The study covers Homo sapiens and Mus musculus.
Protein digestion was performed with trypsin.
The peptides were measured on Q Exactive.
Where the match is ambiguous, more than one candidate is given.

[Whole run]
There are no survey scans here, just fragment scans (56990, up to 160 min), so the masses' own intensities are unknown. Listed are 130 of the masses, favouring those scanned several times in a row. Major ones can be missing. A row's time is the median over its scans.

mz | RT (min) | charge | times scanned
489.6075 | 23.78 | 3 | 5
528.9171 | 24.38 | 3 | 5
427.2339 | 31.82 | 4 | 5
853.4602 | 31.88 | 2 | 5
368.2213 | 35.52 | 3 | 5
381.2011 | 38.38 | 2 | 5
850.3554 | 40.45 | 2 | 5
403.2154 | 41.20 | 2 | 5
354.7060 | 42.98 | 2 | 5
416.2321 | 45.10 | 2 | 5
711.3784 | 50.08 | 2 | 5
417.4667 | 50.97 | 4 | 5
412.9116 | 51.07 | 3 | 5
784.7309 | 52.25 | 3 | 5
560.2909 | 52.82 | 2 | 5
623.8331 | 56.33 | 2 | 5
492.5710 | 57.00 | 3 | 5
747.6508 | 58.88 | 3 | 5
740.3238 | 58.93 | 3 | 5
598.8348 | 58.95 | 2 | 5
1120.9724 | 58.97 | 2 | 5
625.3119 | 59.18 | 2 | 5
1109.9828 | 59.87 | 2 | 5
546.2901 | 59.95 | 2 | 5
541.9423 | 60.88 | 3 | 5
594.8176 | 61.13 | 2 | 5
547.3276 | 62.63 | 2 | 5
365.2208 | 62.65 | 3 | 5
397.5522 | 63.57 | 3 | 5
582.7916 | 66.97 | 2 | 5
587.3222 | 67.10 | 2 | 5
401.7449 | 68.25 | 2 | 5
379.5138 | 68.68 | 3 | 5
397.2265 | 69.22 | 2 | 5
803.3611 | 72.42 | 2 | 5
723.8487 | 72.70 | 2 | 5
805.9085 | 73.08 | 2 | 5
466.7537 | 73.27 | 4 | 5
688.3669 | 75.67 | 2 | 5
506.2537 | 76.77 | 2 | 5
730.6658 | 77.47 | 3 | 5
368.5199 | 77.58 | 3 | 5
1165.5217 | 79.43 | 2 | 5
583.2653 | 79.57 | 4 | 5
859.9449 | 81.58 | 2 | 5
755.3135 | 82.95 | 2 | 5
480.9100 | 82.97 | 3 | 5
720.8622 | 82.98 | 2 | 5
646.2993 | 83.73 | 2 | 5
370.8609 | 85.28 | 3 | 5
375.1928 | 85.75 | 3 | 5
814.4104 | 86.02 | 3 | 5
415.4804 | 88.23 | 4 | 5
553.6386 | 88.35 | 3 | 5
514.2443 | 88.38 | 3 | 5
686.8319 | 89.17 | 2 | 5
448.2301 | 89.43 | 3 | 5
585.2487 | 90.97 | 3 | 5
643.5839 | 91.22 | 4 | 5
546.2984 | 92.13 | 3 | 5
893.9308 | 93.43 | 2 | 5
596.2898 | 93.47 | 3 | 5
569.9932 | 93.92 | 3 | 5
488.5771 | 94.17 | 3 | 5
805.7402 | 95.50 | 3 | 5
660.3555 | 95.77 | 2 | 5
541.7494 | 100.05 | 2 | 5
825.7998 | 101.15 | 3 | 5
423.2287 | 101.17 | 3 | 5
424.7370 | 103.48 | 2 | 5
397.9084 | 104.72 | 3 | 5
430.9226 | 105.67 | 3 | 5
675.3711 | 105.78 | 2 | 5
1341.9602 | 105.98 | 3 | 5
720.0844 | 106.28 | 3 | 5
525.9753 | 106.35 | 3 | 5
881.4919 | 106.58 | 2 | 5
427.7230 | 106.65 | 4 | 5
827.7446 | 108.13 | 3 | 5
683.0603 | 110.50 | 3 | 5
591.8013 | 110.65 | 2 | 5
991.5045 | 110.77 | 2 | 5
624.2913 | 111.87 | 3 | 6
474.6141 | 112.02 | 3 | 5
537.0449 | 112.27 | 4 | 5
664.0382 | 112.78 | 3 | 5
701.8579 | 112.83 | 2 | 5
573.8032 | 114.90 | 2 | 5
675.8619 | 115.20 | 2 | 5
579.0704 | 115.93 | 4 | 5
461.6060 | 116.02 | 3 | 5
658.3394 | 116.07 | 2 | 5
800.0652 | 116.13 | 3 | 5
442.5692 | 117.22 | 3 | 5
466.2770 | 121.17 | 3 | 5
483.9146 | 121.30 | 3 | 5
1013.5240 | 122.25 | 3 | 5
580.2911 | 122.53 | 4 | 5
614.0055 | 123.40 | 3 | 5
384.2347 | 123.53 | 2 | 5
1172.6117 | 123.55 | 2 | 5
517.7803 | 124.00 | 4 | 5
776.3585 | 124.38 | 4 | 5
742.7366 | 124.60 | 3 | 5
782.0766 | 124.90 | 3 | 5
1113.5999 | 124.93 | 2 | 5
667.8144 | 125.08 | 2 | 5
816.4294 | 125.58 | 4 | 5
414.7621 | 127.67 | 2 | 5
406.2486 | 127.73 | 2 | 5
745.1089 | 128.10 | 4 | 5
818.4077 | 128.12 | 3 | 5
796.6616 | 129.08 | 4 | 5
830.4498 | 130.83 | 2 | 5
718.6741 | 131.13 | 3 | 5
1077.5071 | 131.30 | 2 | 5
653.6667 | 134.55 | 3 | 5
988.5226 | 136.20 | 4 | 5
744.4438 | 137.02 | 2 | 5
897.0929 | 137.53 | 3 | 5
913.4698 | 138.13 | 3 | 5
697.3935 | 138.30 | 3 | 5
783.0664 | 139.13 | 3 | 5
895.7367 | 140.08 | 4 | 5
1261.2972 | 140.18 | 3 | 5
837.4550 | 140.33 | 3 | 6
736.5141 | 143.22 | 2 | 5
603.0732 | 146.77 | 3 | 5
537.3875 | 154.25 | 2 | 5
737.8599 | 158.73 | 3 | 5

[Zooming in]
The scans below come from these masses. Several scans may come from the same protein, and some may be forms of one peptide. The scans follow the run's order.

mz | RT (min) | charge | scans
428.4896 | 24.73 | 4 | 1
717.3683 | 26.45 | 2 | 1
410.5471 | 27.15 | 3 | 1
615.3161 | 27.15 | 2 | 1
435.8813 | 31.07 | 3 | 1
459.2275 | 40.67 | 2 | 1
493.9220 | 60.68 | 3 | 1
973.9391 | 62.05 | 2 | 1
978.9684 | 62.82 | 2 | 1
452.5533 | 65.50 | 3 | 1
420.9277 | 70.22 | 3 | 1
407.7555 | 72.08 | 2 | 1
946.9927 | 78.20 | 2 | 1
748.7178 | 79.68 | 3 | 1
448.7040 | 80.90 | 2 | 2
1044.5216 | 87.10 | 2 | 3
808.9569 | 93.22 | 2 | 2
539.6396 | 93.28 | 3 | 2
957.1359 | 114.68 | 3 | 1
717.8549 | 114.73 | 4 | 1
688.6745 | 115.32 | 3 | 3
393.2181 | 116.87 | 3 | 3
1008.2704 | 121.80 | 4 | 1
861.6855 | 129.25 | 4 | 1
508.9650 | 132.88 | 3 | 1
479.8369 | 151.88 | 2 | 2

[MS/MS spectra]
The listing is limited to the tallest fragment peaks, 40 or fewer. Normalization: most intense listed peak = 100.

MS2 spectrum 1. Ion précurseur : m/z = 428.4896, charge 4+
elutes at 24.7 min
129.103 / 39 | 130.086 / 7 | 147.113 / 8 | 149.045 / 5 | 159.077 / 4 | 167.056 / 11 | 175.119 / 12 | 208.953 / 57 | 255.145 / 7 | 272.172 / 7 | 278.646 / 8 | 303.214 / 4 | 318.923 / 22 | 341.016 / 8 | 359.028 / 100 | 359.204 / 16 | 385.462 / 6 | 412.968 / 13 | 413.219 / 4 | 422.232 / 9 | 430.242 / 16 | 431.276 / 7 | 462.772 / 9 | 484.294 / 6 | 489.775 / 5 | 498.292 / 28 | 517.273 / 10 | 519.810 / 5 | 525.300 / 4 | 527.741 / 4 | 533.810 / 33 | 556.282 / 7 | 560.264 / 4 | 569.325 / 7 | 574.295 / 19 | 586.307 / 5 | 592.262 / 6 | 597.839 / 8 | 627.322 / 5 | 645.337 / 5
Explained peaks: 175.12: y1+, 272.17: y2+, 359.20: y3+, 430.24: y4+, 517.27: y5+, 574.30: y6+, 645.34: y7+, 462.77: b10++, 498.29: b11++, 533.81: b12++, 569.33: b13++, 597.84: b14++, 413.22: y4-NH3+, 556.28: y6-H2O+, 278.65: y6-H2O++, 627.32: y7-H2O+, 255.15: b3-H2O+, 489.78: b11-NH3++, 525.30: b12-NH3++
Rank 1: KGSGKRPAAAAAAGSASPR
Confidence: 99%
From: ATPase WRNIP1 (WRNIP1, Q96S55)

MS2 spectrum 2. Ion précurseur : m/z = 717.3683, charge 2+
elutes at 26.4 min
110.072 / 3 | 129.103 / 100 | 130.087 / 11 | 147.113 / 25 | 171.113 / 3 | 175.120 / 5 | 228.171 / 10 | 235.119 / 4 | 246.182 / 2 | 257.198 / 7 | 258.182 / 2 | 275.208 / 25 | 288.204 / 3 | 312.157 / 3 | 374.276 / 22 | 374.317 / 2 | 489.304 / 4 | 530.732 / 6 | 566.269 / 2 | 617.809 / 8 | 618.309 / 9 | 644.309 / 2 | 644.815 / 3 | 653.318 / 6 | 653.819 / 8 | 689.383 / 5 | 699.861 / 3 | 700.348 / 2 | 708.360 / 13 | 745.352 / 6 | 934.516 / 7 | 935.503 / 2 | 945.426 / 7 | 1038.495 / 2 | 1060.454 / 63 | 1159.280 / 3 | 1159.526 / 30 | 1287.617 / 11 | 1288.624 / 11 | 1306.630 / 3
Explained peaks: 147.11: y1+, 275.21: y2+, 374.28: y3+, 489.30: y4+, 689.38: y6+, 171.11: b2+, 745.35: b7+, 945.43: b9+, 1060.45: b10+, 530.73: b10++, 1159.53: b11+, 1287.62: b12+, 644.31: b12++, 129.10: y1-H2O+, 130.09: y1-NH3+, 257.20: y2-H2O+, 258.18: y2-NH3+, 708.36: parent-H2O++, 228.17: internal-VK, 644.82: b12++ isotope, 1288.62: b12+ isotope
Rank 1: LGSSERDAEDVKK
Confidence: 99%
From: Serine/threonine-protein kinase N1 (PKN1, Q16512)

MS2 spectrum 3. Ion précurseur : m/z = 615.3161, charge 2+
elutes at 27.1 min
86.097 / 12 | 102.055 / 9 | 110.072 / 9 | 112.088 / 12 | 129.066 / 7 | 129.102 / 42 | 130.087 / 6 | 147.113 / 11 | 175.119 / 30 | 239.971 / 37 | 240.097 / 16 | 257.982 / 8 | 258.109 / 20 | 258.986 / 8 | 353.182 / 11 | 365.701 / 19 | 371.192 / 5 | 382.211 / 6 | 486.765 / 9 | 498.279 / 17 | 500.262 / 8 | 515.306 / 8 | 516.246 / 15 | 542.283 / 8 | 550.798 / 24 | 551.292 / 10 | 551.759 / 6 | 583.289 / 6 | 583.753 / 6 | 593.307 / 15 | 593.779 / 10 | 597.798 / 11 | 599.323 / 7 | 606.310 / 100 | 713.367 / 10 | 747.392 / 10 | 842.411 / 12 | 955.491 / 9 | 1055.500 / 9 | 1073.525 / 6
Explained peaks: 175.12: y1+, 515.31: y4+, 365.70: y6++, 486.77: y8++, 550.80: y9++, 258.11: b2+, 371.19: b3+, 1055.50: b9+, 498.28: y4-NH3+, 599.32: y5-NH3+, 713.37: y6-NH3+, 842.41: y7-NH3+, 955.49: y8-NH3+, 542.28: y9-NH3++, 240.10: b2-H2O+, 353.18: b3-H2O+, 102.06: a1+, 606.31: parent-H2O++, 86.10: L/I immonium, 112.09: R-NH3 immonium
Rank 1: EQLENTPSRR
Confidence: 99%
From: Cyclin-T2 (CCNT2, O60583)

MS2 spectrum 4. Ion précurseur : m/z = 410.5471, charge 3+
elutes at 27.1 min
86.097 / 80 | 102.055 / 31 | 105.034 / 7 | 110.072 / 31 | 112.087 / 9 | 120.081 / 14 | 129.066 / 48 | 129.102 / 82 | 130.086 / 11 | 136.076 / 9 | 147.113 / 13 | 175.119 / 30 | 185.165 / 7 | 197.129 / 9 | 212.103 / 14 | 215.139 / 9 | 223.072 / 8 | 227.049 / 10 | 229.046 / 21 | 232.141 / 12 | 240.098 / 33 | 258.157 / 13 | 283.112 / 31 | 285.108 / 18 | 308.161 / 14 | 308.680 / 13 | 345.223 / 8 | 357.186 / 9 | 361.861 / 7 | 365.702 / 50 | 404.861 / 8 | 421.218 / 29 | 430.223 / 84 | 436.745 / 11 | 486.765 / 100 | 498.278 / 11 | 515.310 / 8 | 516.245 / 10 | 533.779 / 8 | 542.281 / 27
The same neutral mass as scan 3, in a different charge state and at about the same time. Recurring here: scan 3's y1+, y4+, y6++ and y8++.
Explained peaks: 175.12: y1+, 515.31: y4+, 258.16: y4++, 308.68: y5++, 365.70: y6++, 430.22: y7++, 486.77: y8++, 498.28: y4-NH3+, 357.19: y6-NH3++, 421.22: y7-H2O++, 542.28: y9-NH3++, 240.10: b2-H2O+, 102.06: a1+, 86.10: L/I immonium, 112.09: R-NH3 immonium
Rank 1: EQLENTPSRR
Confidence: 99%
From: Cyclin-T2 (CCNT2, O60583)

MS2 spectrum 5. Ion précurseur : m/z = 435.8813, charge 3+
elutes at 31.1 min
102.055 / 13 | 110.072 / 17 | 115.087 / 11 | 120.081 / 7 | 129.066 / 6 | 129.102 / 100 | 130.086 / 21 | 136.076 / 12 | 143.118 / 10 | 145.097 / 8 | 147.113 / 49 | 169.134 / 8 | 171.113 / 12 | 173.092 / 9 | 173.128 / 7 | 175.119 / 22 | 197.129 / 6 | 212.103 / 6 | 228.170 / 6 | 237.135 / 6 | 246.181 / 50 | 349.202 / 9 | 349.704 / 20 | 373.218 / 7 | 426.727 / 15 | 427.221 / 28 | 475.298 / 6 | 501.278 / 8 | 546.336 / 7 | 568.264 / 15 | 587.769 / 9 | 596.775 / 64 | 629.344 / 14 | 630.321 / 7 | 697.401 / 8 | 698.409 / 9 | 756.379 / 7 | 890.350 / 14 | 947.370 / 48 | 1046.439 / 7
Compared with scan 2, the neutral mass is about 128.10 Da lighter. The peaks in common include scan 2's b2+ and y1+. Shifted by that mass: that scan's y3+ to 246.18 (y2+ here).
Explained peaks: 147.11: y1+, 246.18: y2+, 568.26: y10++, 596.78: y11++, 171.11: b2+, 630.32: b6+, 129.10: y1-H2O+, 130.09: y1-NH3+, 228.17: y2-H2O+, 587.77: y11-H2O++, 143.12: a2+, 102.06: E immonium
Rank 1: LGSSERDAEDVK
Confidence: 90%
From: Serine/threonine-protein kinase N1 (PKN1, Q16512)

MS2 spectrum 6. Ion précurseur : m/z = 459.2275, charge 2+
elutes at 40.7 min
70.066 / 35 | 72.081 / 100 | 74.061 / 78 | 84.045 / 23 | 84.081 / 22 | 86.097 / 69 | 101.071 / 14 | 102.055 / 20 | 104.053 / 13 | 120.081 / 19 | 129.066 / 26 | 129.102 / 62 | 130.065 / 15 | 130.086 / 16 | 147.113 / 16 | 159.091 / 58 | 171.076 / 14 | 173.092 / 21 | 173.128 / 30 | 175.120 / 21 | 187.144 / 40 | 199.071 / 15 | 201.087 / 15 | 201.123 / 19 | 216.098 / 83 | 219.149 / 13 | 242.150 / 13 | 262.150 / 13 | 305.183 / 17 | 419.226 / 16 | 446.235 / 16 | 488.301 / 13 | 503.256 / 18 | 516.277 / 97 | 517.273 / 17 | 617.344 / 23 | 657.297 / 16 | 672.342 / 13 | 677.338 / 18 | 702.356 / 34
Explained peaks: 147.11: y1+, 305.18: y3+, 419.23: y4+, 516.28: y5+, 702.36: y6+, 216.10: b2+, 129.10: y1-H2O+, 130.09: y1-NH3+, 199.07: b2-NH3+, 74.06: a1+, 70.07: P immonium, 84.08: K-NH3 immonium, 159.09: W immonium
Rank 1: TNWPNTGK
Confidence: 99%
From: RAD50-interacting protein 1 (RINT1, Q6NUQ1)

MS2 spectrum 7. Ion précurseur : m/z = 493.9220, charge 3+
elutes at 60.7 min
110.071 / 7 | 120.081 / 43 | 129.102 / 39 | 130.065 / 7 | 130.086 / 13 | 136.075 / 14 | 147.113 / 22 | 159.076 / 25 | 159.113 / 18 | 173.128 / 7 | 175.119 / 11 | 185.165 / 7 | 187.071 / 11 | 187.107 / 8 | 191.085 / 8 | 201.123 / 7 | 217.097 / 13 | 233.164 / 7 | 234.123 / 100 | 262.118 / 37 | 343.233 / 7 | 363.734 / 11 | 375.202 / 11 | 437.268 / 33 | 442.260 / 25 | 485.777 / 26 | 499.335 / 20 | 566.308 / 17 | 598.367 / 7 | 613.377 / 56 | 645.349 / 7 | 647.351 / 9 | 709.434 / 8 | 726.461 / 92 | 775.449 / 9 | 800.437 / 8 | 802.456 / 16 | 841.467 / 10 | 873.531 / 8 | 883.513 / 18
Explained peaks: 175.12: y1+, 566.31: y4+, 647.35: y10++, 187.07: b2+, 159.08: a2+, 120.08: F immonium
Rank 1: DAEDVKKQPFFR
Confidence: 90%
From: Serine/threonine-protein kinase N1 (PKN1, Q16512)

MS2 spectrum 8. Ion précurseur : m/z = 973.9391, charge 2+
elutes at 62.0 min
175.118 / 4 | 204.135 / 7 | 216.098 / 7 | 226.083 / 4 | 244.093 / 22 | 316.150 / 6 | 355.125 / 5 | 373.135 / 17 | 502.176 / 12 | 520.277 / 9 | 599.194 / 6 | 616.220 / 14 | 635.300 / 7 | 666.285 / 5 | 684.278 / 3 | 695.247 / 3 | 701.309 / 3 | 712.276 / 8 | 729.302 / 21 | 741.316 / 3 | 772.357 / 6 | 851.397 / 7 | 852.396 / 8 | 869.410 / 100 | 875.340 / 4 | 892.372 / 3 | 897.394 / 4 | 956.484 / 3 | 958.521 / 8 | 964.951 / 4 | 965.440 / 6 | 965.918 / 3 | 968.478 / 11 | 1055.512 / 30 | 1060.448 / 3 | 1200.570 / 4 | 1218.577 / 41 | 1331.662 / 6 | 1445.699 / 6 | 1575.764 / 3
Explained peaks: 204.14: y2+, 520.28: y5+, 635.30: y6+, 772.36: y7+, 869.41: y8+, 968.48: y9+, 1055.51: y10+, 1218.58: y11+, 1331.66: y12+, 1445.70: y13+, 852.40: y15++, 244.09: b2+, 373.14: b3+, 502.18: b4+, 616.22: b5+, 729.30: b6+, 892.37: b7+, 851.40: y8-H2O+, 1200.57: y11-H2O+, 226.08: b2-H2O+, 355.13: b3-H2O+, 599.19: b5-NH3+, 712.28: b6-NH3+, 875.34: b7-NH3+, 1060.45: b9-H2O+, 216.10: a2+, 701.31: a6+, 666.29: internal-PHDSTQ
Rank 1: NEEENIYSVPHDSTQGK
Confidence: 99%
From: Rho GTPase-activating protein 35 (ARHGAP35, Q9NRY4)

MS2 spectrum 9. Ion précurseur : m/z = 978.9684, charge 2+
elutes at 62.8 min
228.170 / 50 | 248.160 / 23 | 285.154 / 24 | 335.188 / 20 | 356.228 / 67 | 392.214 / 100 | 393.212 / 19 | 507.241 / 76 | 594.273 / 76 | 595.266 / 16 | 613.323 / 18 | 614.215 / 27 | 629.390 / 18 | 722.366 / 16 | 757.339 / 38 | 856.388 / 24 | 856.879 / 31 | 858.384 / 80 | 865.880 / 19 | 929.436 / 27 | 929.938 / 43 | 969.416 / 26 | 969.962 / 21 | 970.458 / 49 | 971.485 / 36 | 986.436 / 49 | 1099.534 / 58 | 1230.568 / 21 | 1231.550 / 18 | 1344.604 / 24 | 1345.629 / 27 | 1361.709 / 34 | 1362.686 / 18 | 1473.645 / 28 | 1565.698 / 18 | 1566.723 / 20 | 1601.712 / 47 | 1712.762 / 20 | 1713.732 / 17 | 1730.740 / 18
Explained peaks: 248.16: y2+, 335.19: y3+, 392.21: y4+, 507.24: y5+, 594.27: y6+, 757.34: y7+, 858.38: y8+, 986.44: y9+, 1099.53: y10+, 1230.57: y11+, 1344.60: y12+, 1473.65: y13+, 1601.71: y15+, 929.44: y17++, 228.17: b2+, 356.23: b3+, 613.32: b6+, 971.49: b9+, 969.42: y9-NH3+, 1712.76: y16-NH3+, 856.39: y16-H2O++, 856.88: y16-NH3++, 969.96: parent-H2O++, 970.46: parent-NH3++, 929.94: y17++ isotope
Rank 1: VKQGAENMIQTYSN[Deamidated]GSTK
Confidence: 99%
From: Serine/threonine-protein kinase N1 (PKN1, Q16512)

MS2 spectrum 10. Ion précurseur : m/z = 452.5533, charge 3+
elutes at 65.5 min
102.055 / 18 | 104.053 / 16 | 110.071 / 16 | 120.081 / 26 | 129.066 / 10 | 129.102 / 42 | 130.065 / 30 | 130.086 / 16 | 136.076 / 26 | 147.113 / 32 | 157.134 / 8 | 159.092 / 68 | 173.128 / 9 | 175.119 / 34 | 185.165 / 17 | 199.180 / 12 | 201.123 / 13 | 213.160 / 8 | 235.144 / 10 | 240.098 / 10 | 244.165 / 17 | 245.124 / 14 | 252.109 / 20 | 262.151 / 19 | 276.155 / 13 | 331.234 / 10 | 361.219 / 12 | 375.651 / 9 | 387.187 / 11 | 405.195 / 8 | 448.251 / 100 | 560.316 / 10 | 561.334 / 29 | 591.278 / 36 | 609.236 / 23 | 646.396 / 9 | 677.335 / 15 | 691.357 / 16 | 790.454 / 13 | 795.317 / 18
Explained peaks: 175.12: y1+, 262.15: y2+, 361.22: y3+, 448.25: y4+, 561.33: y5+, 252.11: b2+, 609.24: b5+, 795.32: b6+, 245.12: y2-NH3+, 173.13: internal-LS-CO, 201.12: internal-LS, 102.06: E immonium, 110.07: H immonium, 159.09: W immonium
Rank 1: NHNENWLSVSR
Confidence: 99%
From: Rho GTPase-activating protein 35 (ARHGAP35, Q9NRY4)

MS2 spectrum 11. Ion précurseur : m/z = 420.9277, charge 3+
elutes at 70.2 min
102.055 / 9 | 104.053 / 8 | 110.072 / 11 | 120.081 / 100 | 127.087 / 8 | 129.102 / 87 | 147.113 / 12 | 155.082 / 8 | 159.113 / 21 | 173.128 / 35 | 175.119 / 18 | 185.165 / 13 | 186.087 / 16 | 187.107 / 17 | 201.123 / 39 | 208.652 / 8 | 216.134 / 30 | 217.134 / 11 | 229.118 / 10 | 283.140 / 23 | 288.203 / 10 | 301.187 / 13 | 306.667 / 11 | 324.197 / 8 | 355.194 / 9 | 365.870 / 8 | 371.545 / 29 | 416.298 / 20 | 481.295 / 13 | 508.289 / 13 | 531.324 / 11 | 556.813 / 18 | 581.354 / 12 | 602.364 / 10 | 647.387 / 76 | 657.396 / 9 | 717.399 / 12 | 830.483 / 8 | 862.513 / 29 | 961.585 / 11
Explained peaks: 175.12: y1+, 647.39: y5+, 324.20: y5++, 862.51: y7+, 961.59: y8+, 481.30: y8++, 581.35: y10++, 187.11: b2+, 159.11: a2+
Rank 1: VSIVSKPVLYR
Confidence: 99%
From: Rho GTPase-activating protein 35 (ARHGAP35, Q9NRY4)

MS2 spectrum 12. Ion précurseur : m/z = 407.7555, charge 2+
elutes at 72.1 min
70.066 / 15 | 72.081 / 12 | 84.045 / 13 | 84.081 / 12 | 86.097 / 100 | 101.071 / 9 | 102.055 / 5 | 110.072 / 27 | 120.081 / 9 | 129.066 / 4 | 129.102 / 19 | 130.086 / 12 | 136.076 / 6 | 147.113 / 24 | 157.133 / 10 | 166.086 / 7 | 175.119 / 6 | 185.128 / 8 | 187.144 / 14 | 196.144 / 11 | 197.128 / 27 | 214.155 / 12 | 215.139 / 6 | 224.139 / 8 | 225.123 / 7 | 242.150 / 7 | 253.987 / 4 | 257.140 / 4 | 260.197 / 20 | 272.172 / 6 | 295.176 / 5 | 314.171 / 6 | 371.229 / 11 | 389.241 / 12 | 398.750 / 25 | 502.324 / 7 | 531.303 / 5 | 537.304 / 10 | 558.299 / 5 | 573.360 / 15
Explained peaks: 147.11: y1+, 260.20: y2+, 389.24: y3+, 502.32: y4+, 573.36: y5+, 242.15: b2+, 129.10: y1-H2O+, 130.09: y1-NH3+, 371.23: y3-H2O+, 224.14: b2-H2O+, 225.12: b2-NH3+, 295.18: b3-H2O+, 537.30: b5-H2O+, 101.07: a1+, 214.16: a2+, 398.75: parent-H2O++, 157.13: internal-LA-CO, 185.13: internal-LA, 314.17: internal-AIE, 84.05: E-H2O immonium, 84.08: K-NH3 immonium, 86.10: L/I immonium, 102.06: E immonium
Rank 1: QLAIELK
Confidence: 99%
From: Serine/threonine-protein kinase N1 (PKN1, Q16512)

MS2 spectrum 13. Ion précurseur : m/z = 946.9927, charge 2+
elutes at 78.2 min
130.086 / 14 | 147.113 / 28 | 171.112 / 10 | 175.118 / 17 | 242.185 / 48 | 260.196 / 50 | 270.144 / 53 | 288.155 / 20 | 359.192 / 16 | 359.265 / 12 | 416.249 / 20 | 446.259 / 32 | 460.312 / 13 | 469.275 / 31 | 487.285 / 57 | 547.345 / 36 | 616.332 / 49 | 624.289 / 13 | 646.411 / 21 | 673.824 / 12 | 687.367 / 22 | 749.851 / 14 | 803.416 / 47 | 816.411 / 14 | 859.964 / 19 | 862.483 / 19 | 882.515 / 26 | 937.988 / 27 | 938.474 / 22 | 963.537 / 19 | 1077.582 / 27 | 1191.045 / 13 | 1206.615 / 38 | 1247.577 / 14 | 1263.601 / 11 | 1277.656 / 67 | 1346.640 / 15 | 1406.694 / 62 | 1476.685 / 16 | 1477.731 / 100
Explained peaks: 147.11: y1+, 260.20: y2+, 359.27: y3+, 460.31: y4+, 547.35: y5+, 646.41: y6+, 862.48: y8+, 963.54: y9+, 1077.58: y10+, 1206.62: y11+, 1277.66: y12+, 1406.69: y13+, 1477.73: y14+, 803.42: y15++, 859.96: y16++, 288.16: b3+, 416.25: b4+, 487.29: b5+, 616.33: b6+, 687.37: b7+, 816.41: b8+, 1247.58: b12+, 624.29: b12++, 1346.64: b13+, 673.82: b13++, 130.09: y1-NH3+, 242.19: y2-H2O+, 270.14: b3-H2O+, 469.28: b5-H2O+, 937.99: parent-H2O++, 938.47: parent-NH3++
Rank 1: SSLKAEAENTSEVSTVLK
Confidence: 99%
From: Serine/threonine-protein kinase N1 (PKN1, Q16512)

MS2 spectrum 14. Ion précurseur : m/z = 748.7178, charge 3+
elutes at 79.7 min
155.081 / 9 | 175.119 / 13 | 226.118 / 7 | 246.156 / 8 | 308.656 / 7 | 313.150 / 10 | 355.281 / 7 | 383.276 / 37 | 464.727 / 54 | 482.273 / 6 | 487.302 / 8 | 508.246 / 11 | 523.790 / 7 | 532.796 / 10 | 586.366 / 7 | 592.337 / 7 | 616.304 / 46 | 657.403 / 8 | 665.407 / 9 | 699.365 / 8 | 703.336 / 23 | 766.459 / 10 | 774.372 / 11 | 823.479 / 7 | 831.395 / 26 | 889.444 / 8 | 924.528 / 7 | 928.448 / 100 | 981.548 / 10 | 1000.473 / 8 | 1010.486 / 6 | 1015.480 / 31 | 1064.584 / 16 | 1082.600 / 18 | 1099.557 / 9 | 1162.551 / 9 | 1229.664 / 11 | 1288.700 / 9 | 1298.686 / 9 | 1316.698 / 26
Explained peaks: 175.12: y1+, 246.16: y2+, 616.30: y6+, 308.66: y6++, 703.34: y7+, 774.37: y8+, 831.40: y9+, 928.45: y10+, 464.73: y10++, 1015.48: y11+, 508.25: y11++, 1162.55: y12+, 383.28: b3+, 665.41: b6+, 766.46: b7+, 823.48: b8+, 924.53: b9+, 981.55: b10+, 1082.60: b11+, 1229.66: b12+, 1316.70: b13+, 482.27: b10-H2O++, 1064.58: b11-H2O+, 532.80: b11-H2O++, 1298.69: b13-H2O+, 355.28: a3+, 1288.70: a13+, 155.08: internal-PG, 226.12: internal-PGA, 313.15: internal-SPGA
Rank 1: RLIPNATGTGTFSPGASPGSEAR
Confidence: 99%
From: Serine/threonine-protein kinase N1 (PKN1, Q16512)

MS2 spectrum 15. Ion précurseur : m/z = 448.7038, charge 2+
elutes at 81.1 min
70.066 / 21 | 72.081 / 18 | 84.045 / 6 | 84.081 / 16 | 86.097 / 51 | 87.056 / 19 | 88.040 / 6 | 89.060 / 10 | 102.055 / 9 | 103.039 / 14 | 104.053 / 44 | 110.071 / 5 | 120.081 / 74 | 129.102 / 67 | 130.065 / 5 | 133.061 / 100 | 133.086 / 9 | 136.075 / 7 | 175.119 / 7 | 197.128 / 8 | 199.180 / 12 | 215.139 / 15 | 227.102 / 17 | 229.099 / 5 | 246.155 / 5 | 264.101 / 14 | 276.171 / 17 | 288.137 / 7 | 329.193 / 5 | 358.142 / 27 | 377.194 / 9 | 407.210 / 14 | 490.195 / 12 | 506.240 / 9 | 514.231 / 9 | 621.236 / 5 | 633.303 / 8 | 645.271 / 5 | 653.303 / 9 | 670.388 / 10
Explained peaks: 175.12: y1+, 407.21: y3+, 490.20: b4+, 633.30: y5-NH3+, 358.14: b3-NH3+, 88.04: a1+, 84.08: K-NH3 immonium, 104.05: M immonium
Rank 1: DMKDTMR
Confidence: 80%
Alternative assignments: other, 20%
From: Olfactory receptor (Or7g34, Q8VFF1, Mus musculus), if the peptide is right

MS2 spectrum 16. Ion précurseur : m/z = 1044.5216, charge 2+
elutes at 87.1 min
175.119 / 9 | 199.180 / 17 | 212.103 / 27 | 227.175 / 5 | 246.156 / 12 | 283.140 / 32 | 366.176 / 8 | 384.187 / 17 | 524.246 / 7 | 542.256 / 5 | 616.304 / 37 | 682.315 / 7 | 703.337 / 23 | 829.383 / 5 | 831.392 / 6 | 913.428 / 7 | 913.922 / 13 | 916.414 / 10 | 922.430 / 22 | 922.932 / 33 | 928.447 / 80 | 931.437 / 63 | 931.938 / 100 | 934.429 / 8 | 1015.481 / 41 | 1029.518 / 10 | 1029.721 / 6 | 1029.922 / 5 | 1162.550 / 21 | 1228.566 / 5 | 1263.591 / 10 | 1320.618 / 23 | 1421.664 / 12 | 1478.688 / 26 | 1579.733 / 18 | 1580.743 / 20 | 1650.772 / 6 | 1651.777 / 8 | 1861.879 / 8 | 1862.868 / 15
Compared with scan 14, the neutral mass is about 156.10 Da lighter. Shared peaks include scan 14's y1+, y2+, y6+, y7+, y9+, y10+, y11+ and y12+. Shifted by that mass: scan 14's b3+ to 227.18 (b2+ here).
Explained peaks: 175.12: y1+, 246.16: y2+, 616.30: y6+, 703.34: y7+, 831.39: y9+, 928.45: y10+, 1015.48: y11+, 1162.55: y12+, 1263.59: y13+, 1320.62: y14+, 1421.66: y15+, 1478.69: y16+, 1579.73: y17+, 1650.77: y18+, 1861.88: y20+, 931.44: y20++, 227.18: b2+, 922.43: y20-H2O++, 922.93: y20-NH3++, 199.18: a2+, 212.10: internal-PN, 283.14: internal-PNA, 384.19: internal-PNAT, 542.26: internal-PNATGT, 931.94: y20++ isotope, 1580.74: y17+ isotope, 1651.78: y18+ isotope, 1862.87: y20+ isotope
Rank 1: LIPNATGTGTFSPGASPGSEAR
Confidence: 99%
From: Serine/threonine-protein kinase N1 (PKN1, Q16512)

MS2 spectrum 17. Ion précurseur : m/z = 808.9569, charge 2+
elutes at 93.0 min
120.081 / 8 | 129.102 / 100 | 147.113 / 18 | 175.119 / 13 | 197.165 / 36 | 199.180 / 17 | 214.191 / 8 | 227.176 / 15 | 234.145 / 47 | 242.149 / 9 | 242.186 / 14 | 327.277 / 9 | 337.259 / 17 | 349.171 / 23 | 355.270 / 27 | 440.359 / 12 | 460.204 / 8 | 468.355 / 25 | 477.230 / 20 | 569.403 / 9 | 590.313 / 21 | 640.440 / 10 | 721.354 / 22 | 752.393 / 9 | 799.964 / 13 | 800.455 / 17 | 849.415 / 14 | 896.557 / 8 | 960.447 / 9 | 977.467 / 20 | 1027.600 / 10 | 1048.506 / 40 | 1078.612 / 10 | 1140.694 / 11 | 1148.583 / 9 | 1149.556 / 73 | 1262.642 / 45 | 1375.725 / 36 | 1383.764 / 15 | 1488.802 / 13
Explained peaks: 147.11: y1+, 234.15: y2+, 349.17: y3+, 477.23: y4+, 590.31: y5+, 721.35: y6+, 849.42: y7+, 977.47: y8+, 1048.51: y9+, 1149.56: y10+, 1262.64: y11+, 1375.73: y12+, 1488.80: y13+, 242.19: b2+, 355.27: b3+, 468.36: b4+, 569.40: b5+, 640.44: b6+, 896.56: b8+, 1027.60: b9+, 1383.76: b12+, 129.10: y1-H2O+, 460.20: y4-NH3+, 960.45: y8-NH3+, 337.26: b3-H2O+, 214.19: a2+, 327.28: a3+, 440.36: a4+, 199.18: internal-LL-CO, 227.18: internal-LL, 242.15: internal-LQ
Rank 1: KLLLTAQQMLQDSK
Confidence: 99%
From: Serine/threonine-protein kinase N1 (PKN1, Q16512)

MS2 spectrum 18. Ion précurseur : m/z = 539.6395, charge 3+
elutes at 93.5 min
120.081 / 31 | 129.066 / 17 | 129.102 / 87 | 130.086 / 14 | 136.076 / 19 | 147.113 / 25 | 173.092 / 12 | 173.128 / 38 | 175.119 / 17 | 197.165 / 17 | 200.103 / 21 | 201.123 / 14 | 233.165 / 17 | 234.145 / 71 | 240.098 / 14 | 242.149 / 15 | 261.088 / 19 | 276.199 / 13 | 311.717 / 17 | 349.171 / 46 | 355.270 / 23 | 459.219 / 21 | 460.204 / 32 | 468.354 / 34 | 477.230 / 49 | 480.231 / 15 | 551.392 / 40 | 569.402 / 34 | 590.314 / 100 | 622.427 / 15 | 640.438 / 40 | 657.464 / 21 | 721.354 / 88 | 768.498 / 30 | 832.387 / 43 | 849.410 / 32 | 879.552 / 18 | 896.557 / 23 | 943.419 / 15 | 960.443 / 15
The same neutral mass as scan 17, at another charge and at about the same time. Recurring here: scan 17's b8+, y1+, y2+, y3+, y4+, y5+, y6+ and y7+.
Explained peaks: 147.11: y1+, 234.15: y2+, 349.17: y3+, 477.23: y4+, 590.31: y5+, 721.35: y6+, 849.41: y7+, 355.27: b3+, 468.35: b4+, 569.40: b5+, 640.44: b6+, 768.50: b7+, 896.56: b8+, 129.10: y1-H2O+, 130.09: y1-NH3+, 459.22: y4-H2O+, 460.20: y4-NH3+, 832.39: y7-NH3+, 960.44: y8-NH3+, 480.23: y8-H2O++, 551.39: b5-H2O+, 276.20: b5-H2O++, 622.43: b6-H2O+, 311.72: b6-H2O++, 173.09: internal-TA, 200.10: internal-AQ, 242.15: internal-LQ
Rank 1: KLLLTAQQMLQDSK
Confidence: 99%
From: Serine/threonine-protein kinase N1 (PKN1, Q16512)

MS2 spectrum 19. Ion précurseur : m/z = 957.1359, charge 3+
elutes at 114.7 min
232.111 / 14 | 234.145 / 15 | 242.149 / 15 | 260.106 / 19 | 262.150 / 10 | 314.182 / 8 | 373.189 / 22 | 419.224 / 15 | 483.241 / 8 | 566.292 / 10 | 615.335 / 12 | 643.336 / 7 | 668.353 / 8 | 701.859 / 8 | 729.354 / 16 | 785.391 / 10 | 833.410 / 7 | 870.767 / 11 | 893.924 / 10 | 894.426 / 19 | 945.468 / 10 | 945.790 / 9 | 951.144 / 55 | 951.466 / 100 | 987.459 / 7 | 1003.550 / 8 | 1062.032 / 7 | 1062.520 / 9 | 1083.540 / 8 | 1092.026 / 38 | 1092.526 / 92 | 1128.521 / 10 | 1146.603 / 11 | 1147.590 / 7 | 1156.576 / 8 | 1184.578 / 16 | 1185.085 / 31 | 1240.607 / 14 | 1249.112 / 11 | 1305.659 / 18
Explained peaks: 234.15: y2+, 419.22: y4+, 566.29: y5+, 729.35: y6+, 894.43: y15++, 987.46: y17++, 1092.53: y19++, 1156.58: y20++, 1185.09: y21++, 1249.11: y22++, 1305.66: y23++, 870.77: y23+++, 260.11: b2+, 373.19: b3+, 1240.61: y22-NH3++, 483.24: b4-H2O+, 668.35: b6-H2O+, 833.41: b15-NH3++, 1062.03: b19-H2O++, 1062.52: b19-NH3++, 232.11: a2+, 951.14: parent-H2O+++, 951.47: parent-NH3+++, 242.15: internal-LQ, 314.18: internal-QGK
Rank 1: QMLQGKPLADTMRPDTLQ[Deamidated]DYFGQSK
Confidence: 75%
Alternative assignments: other, 25%
From: ATPase WRNIP1 (WRNIP1, Q96S55), if the peptide is right

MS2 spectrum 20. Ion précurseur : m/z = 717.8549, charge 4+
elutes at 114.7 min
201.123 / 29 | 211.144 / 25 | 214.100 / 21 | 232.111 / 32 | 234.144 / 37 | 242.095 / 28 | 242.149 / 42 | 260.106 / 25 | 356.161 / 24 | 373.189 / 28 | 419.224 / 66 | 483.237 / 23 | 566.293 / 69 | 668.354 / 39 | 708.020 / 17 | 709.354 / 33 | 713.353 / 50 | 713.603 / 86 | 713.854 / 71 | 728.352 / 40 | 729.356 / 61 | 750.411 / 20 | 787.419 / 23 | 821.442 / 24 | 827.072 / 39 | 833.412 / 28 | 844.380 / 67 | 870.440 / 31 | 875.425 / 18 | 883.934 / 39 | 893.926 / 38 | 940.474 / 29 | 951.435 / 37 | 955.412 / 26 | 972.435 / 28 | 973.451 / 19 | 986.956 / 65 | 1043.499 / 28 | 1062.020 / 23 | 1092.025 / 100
Explained peaks: 234.14: y2+, 419.22: y4+, 566.29: y5+, 729.36: y6+, 844.38: y7+, 972.44: y8+, 893.93: y15++, 951.44: y16++, 986.96: y17++, 1043.50: y18++, 1092.03: y19++, 728.35: y19+++, 870.44: y23+++, 260.11: b2+, 373.19: b3+, 955.41: y8-NH3+, 242.10: b2-H2O+, 356.16: b3-NH3+, 483.24: b4-H2O+, 668.35: b6-H2O+, 833.41: b15-NH3++, 883.93: b16-NH3++, 940.47: b17-NH3++, 1062.02: b19-NH3++, 232.11: a2+, 713.35: parent-H2O++++, 713.60: parent-NH3++++, 211.14: internal-PL, 242.15: internal-LQ, 713.85: parent-NH3++++ isotope
Rank 1: QMLQGKPLADTMRPDTLQDYFGQSK
Confidence: 99%
From: ATPase WRNIP1 (WRNIP1, Q96S55)

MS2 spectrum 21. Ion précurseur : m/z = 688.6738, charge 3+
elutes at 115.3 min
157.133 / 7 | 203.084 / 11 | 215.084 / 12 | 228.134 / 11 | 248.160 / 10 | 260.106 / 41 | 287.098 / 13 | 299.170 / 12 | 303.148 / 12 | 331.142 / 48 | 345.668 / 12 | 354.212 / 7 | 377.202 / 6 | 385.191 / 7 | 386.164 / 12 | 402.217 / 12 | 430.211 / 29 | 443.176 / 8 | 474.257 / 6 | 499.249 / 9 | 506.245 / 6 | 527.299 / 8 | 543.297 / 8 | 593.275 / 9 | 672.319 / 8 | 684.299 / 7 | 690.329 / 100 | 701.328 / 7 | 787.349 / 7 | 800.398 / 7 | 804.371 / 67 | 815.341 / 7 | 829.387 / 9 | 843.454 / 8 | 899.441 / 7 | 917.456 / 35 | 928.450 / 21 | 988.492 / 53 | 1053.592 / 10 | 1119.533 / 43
Explained peaks: none
Rank 1: no confident match

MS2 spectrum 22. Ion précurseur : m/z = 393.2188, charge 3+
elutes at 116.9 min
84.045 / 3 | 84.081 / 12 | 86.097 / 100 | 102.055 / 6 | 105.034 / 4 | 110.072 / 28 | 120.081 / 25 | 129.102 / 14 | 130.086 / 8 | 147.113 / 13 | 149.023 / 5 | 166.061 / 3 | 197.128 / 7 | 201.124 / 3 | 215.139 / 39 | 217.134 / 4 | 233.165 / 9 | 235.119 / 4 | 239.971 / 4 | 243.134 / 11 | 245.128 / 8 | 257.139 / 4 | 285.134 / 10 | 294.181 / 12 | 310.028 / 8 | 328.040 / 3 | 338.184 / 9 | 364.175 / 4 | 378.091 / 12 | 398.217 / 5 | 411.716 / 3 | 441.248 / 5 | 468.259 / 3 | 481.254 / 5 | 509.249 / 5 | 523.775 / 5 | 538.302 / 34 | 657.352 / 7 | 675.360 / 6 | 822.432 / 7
Explained peaks: 147.11: y1+, 294.18: y2+, 441.25: y3+, 538.30: y4+, 675.36: y5+, 338.18: y5++, 822.43: y6+, 411.72: y6++, 468.26: y7++, 243.13: b2+, 129.10: y1-H2O+, 130.09: y1-NH3+, 523.78: y8-H2O++, 215.14: a2+, 217.13: internal-PF-CO, 235.12: internal-HP, 245.13: internal-PF, 257.14: internal-FH-CO, 285.13: internal-FH, 398.22: internal-IFH, 84.05: E-H2O immonium, 84.08: K-NH3 immonium, 86.10: L/I immonium, 102.06: E immonium, 110.07: H immonium, 120.08: F immonium
Rank 1: LEIFHPFFK
Confidence: 50%
Alternative assignments: LELFHPFFK, 50%
These differ only by I and L, which have the same mass.
From: Rho GTPase-activating protein 35 (ARHGAP35, Q9NRY4)

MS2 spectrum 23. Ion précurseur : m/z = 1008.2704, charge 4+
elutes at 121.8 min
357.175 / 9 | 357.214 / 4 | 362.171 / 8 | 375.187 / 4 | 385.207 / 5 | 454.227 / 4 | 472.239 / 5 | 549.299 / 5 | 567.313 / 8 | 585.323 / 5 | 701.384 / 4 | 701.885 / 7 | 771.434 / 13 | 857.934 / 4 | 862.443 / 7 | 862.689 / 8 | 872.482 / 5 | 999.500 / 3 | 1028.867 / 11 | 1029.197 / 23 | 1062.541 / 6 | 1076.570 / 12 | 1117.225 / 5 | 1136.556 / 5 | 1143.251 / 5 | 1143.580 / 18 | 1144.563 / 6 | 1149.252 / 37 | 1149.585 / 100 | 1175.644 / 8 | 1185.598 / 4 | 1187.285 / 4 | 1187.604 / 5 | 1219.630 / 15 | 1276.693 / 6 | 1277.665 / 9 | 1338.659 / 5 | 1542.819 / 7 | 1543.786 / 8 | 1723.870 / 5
Explained peaks: 771.43: y7+, 872.48: y8+, 1076.57: y10+, 1175.64: y11+, 1276.69: y12+, 1028.87: y30+++, 1062.54: y31+++, 1149.25: y33+++, 375.19: b4+, 472.24: b5+, 585.32: b6+, 1185.60: b35+++, 357.18: b4-H2O+, 454.23: b5-H2O+, 567.31: b6-H2O+, 1723.87: b17-H2O+, 862.44: b17-H2O++, 362.17: internal-PYT, 385.21: internal-SSPI, 1029.20: y30+++ isotope, 1149.59: y33+++ isotope
Rank 1: TVSSPIPYTPSPSSSRPISPGLSYASHTVGFTPPTSLTR
Confidence: 90%
From: Coiled-coil domain-containing protein 6 (CCDC6, Q16204)

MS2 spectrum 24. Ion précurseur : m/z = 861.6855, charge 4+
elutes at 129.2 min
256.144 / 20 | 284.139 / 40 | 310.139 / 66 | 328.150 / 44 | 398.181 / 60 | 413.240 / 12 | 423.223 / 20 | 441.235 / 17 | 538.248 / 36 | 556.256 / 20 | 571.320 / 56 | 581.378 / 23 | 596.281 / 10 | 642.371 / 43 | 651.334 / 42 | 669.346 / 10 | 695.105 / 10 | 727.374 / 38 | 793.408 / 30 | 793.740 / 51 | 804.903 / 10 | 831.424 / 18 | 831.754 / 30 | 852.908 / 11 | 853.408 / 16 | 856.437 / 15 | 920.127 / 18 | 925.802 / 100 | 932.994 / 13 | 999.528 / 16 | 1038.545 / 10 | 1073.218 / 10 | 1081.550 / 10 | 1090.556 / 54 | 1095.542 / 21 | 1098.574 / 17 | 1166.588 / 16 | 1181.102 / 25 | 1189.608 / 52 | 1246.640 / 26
Explained peaks: 642.37: y11++, 932.99: y18++, 1090.56: y21++, 727.37: y21+++, 1189.61: y23++, 793.41: y23+++, 831.42: y24+++, 925.80: y26+++, 556.26: b5+, 669.35: b6+, 1081.55: y21-H2O++, 1181.10: y23-NH3++, 538.25: b5-H2O+, 651.33: b6-H2O+, 256.14: internal-PW-CO, 284.14: internal-PW, 310.14: internal-PET-H2O, 328.15: internal-PET, 398.18: internal-PWN, 441.24: internal-LPET, 596.28: internal-PWNPT, 793.74: y23+++ isotope, 831.75: y24+++ isotope
Rank 1: DLPETIPWNPTPSMGGPGTPDSRPPFLSRPAR
Confidence: 60%
Alternative assignments: other, 40%
From: Serine/threonine-protein kinase N1 (PKN1, Q16512), if the peptide is right

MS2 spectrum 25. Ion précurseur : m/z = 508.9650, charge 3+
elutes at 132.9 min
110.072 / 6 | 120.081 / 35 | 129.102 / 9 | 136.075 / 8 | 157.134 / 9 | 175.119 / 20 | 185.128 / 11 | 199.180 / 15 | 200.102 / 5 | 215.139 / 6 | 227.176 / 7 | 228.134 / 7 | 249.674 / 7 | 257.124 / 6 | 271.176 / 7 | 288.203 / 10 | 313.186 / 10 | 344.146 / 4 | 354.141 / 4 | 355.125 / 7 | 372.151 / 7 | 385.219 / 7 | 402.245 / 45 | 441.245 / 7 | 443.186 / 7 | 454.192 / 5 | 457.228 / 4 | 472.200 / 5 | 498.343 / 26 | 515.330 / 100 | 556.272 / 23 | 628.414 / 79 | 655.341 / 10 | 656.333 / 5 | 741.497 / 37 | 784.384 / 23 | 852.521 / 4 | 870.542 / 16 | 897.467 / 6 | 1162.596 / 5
Explained peaks: 175.12: y1+, 288.20: y2+, 402.25: y3+, 515.33: y4+, 628.41: y5+, 741.50: y6+, 870.54: y7+, 185.13: b2+, 313.19: b3+, 441.25: b4+, 556.27: b5+, 655.34: b6+, 784.38: b7+, 897.47: b8+, 271.18: y2-NH3+, 385.22: y3-NH3+, 157.13: a2+, 199.18: internal-IL-CO, 200.10: internal-AQ, 227.18: internal-IL, 228.13: internal-LN, 257.12: internal-QQ, 344.15: internal-DVE, 372.15: internal-QQD, 443.19: internal-AQQD, 457.23: internal-DVEI, 472.20: internal-QDVE
Rank 1: LAQQDVEILLNLR
Confidence: 99%
From: RAD50-interacting protein 1 (RINT1, Q6NUQ1)

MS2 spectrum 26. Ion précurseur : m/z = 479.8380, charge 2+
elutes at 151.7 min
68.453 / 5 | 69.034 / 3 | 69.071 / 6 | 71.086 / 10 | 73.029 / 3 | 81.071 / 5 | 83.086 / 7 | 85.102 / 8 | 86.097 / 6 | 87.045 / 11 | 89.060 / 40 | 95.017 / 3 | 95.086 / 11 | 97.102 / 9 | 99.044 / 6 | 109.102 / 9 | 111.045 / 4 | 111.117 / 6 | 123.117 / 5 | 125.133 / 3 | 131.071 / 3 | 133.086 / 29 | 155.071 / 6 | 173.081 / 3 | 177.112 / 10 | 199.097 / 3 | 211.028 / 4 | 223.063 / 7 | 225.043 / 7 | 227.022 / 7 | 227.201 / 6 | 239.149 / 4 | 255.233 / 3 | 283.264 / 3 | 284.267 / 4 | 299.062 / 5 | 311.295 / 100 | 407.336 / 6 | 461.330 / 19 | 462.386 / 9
Explained peaks: none
Rank 1: unidentified

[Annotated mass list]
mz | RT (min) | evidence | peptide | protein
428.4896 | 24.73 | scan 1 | KGSGKRPAAAAAAGSASPR | WRNIP1
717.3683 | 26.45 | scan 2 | LGSSERDAEDVKK | PKN1
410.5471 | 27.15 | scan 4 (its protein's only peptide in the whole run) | EQLENTPSRR | CCNT2 (rests on one peptide)
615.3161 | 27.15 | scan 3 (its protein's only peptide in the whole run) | EQLENTPSRR | CCNT2 (rests on one peptide)
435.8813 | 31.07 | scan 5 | LGSSERDAEDVK | PKN1
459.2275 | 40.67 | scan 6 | TNWPNTGK | RINT1
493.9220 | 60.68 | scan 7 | DAEDVKKQPFFR | PKN1
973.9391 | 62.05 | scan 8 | NEEENIYSVPHDSTQGK | ARHGAP35
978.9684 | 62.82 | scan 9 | VKQGAENMIQTYSN[Deamidated]GSTK | PKN1
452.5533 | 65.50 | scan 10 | NHNENWLSVSR | ARHGAP35
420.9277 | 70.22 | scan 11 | VSIVSKPVLYR | ARHGAP35
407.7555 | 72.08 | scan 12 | QLAIELK | PKN1
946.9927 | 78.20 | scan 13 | SSLKAEAENTSEVSTVLK | PKN1
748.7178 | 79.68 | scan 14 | RLIPNATGTGTFSPGASPGSEAR | PKN1
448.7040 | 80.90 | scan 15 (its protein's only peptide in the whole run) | DMKDTMR (uncertain) | Or7g34, if the peptide is right (rests on one peptide)
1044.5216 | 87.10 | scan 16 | LIPNATGTGTFSPGASPGSEAR | PKN1
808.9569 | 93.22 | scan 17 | KLLLTAQQMLQDSK | PKN1
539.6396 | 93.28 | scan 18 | KLLLTAQQMLQDSK | PKN1
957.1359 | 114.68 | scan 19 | QMLQGKPLADTMRPDTLQ[Deamidated]DYFGQSK (uncertain) | WRNIP1, if the peptide is right
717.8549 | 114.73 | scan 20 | QMLQGKPLADTMRPDTLQDYFGQSK | WRNIP1
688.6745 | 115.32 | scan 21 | unlabelled | -
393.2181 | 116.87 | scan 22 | LEIFHPFFK (I or L uncertain) | ARHGAP35
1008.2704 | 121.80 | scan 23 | TVSSPIPYTPSPSSSRPISPGLSYASHTVGFTPPTSLTR | CCDC6
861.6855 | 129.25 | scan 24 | DLPETIPWNPTPSMGGPGTPDSRPPFLSRPAR (uncertain) | PKN1, if the peptide is right
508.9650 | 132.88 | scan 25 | LAQQDVEILLNLR | RINT1
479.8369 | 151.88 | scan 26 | unlabelled | -

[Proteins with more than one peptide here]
- Scans 1 and 20: 2 peptides of ATPase WRNIP1 (WRNIP1, Q96S55). These scans cover residues 137-155 and 220-244 of its 665 residues. Scan 19 may belong here too.
- Scans 2, 5, 7, 9, 12, 13, 14, 16, 17 and 18: 9 peptides of Serine/threonine-protein kinase N1 (PKN1, Q16512). These scans cover residues 134-158, 161-174, 379-396, 521-543 and 858-875 of its 942 residues. Scan 24 may belong here too.
- Scans 6 and 25: 2 peptides of RAD50-interacting protein 1 (RINT1, Q6NUQ1). These scans cover residues 772-792 of its 792 residues.
- Scans 8, 10, 11 and 22: 4 peptides of Rho GTPase-activating protein 35 (ARHGAP35, Q9NRY4). These scans cover residues 287-297, 931-939, 1099-1115 and 1149-1159 of its 1499 residues.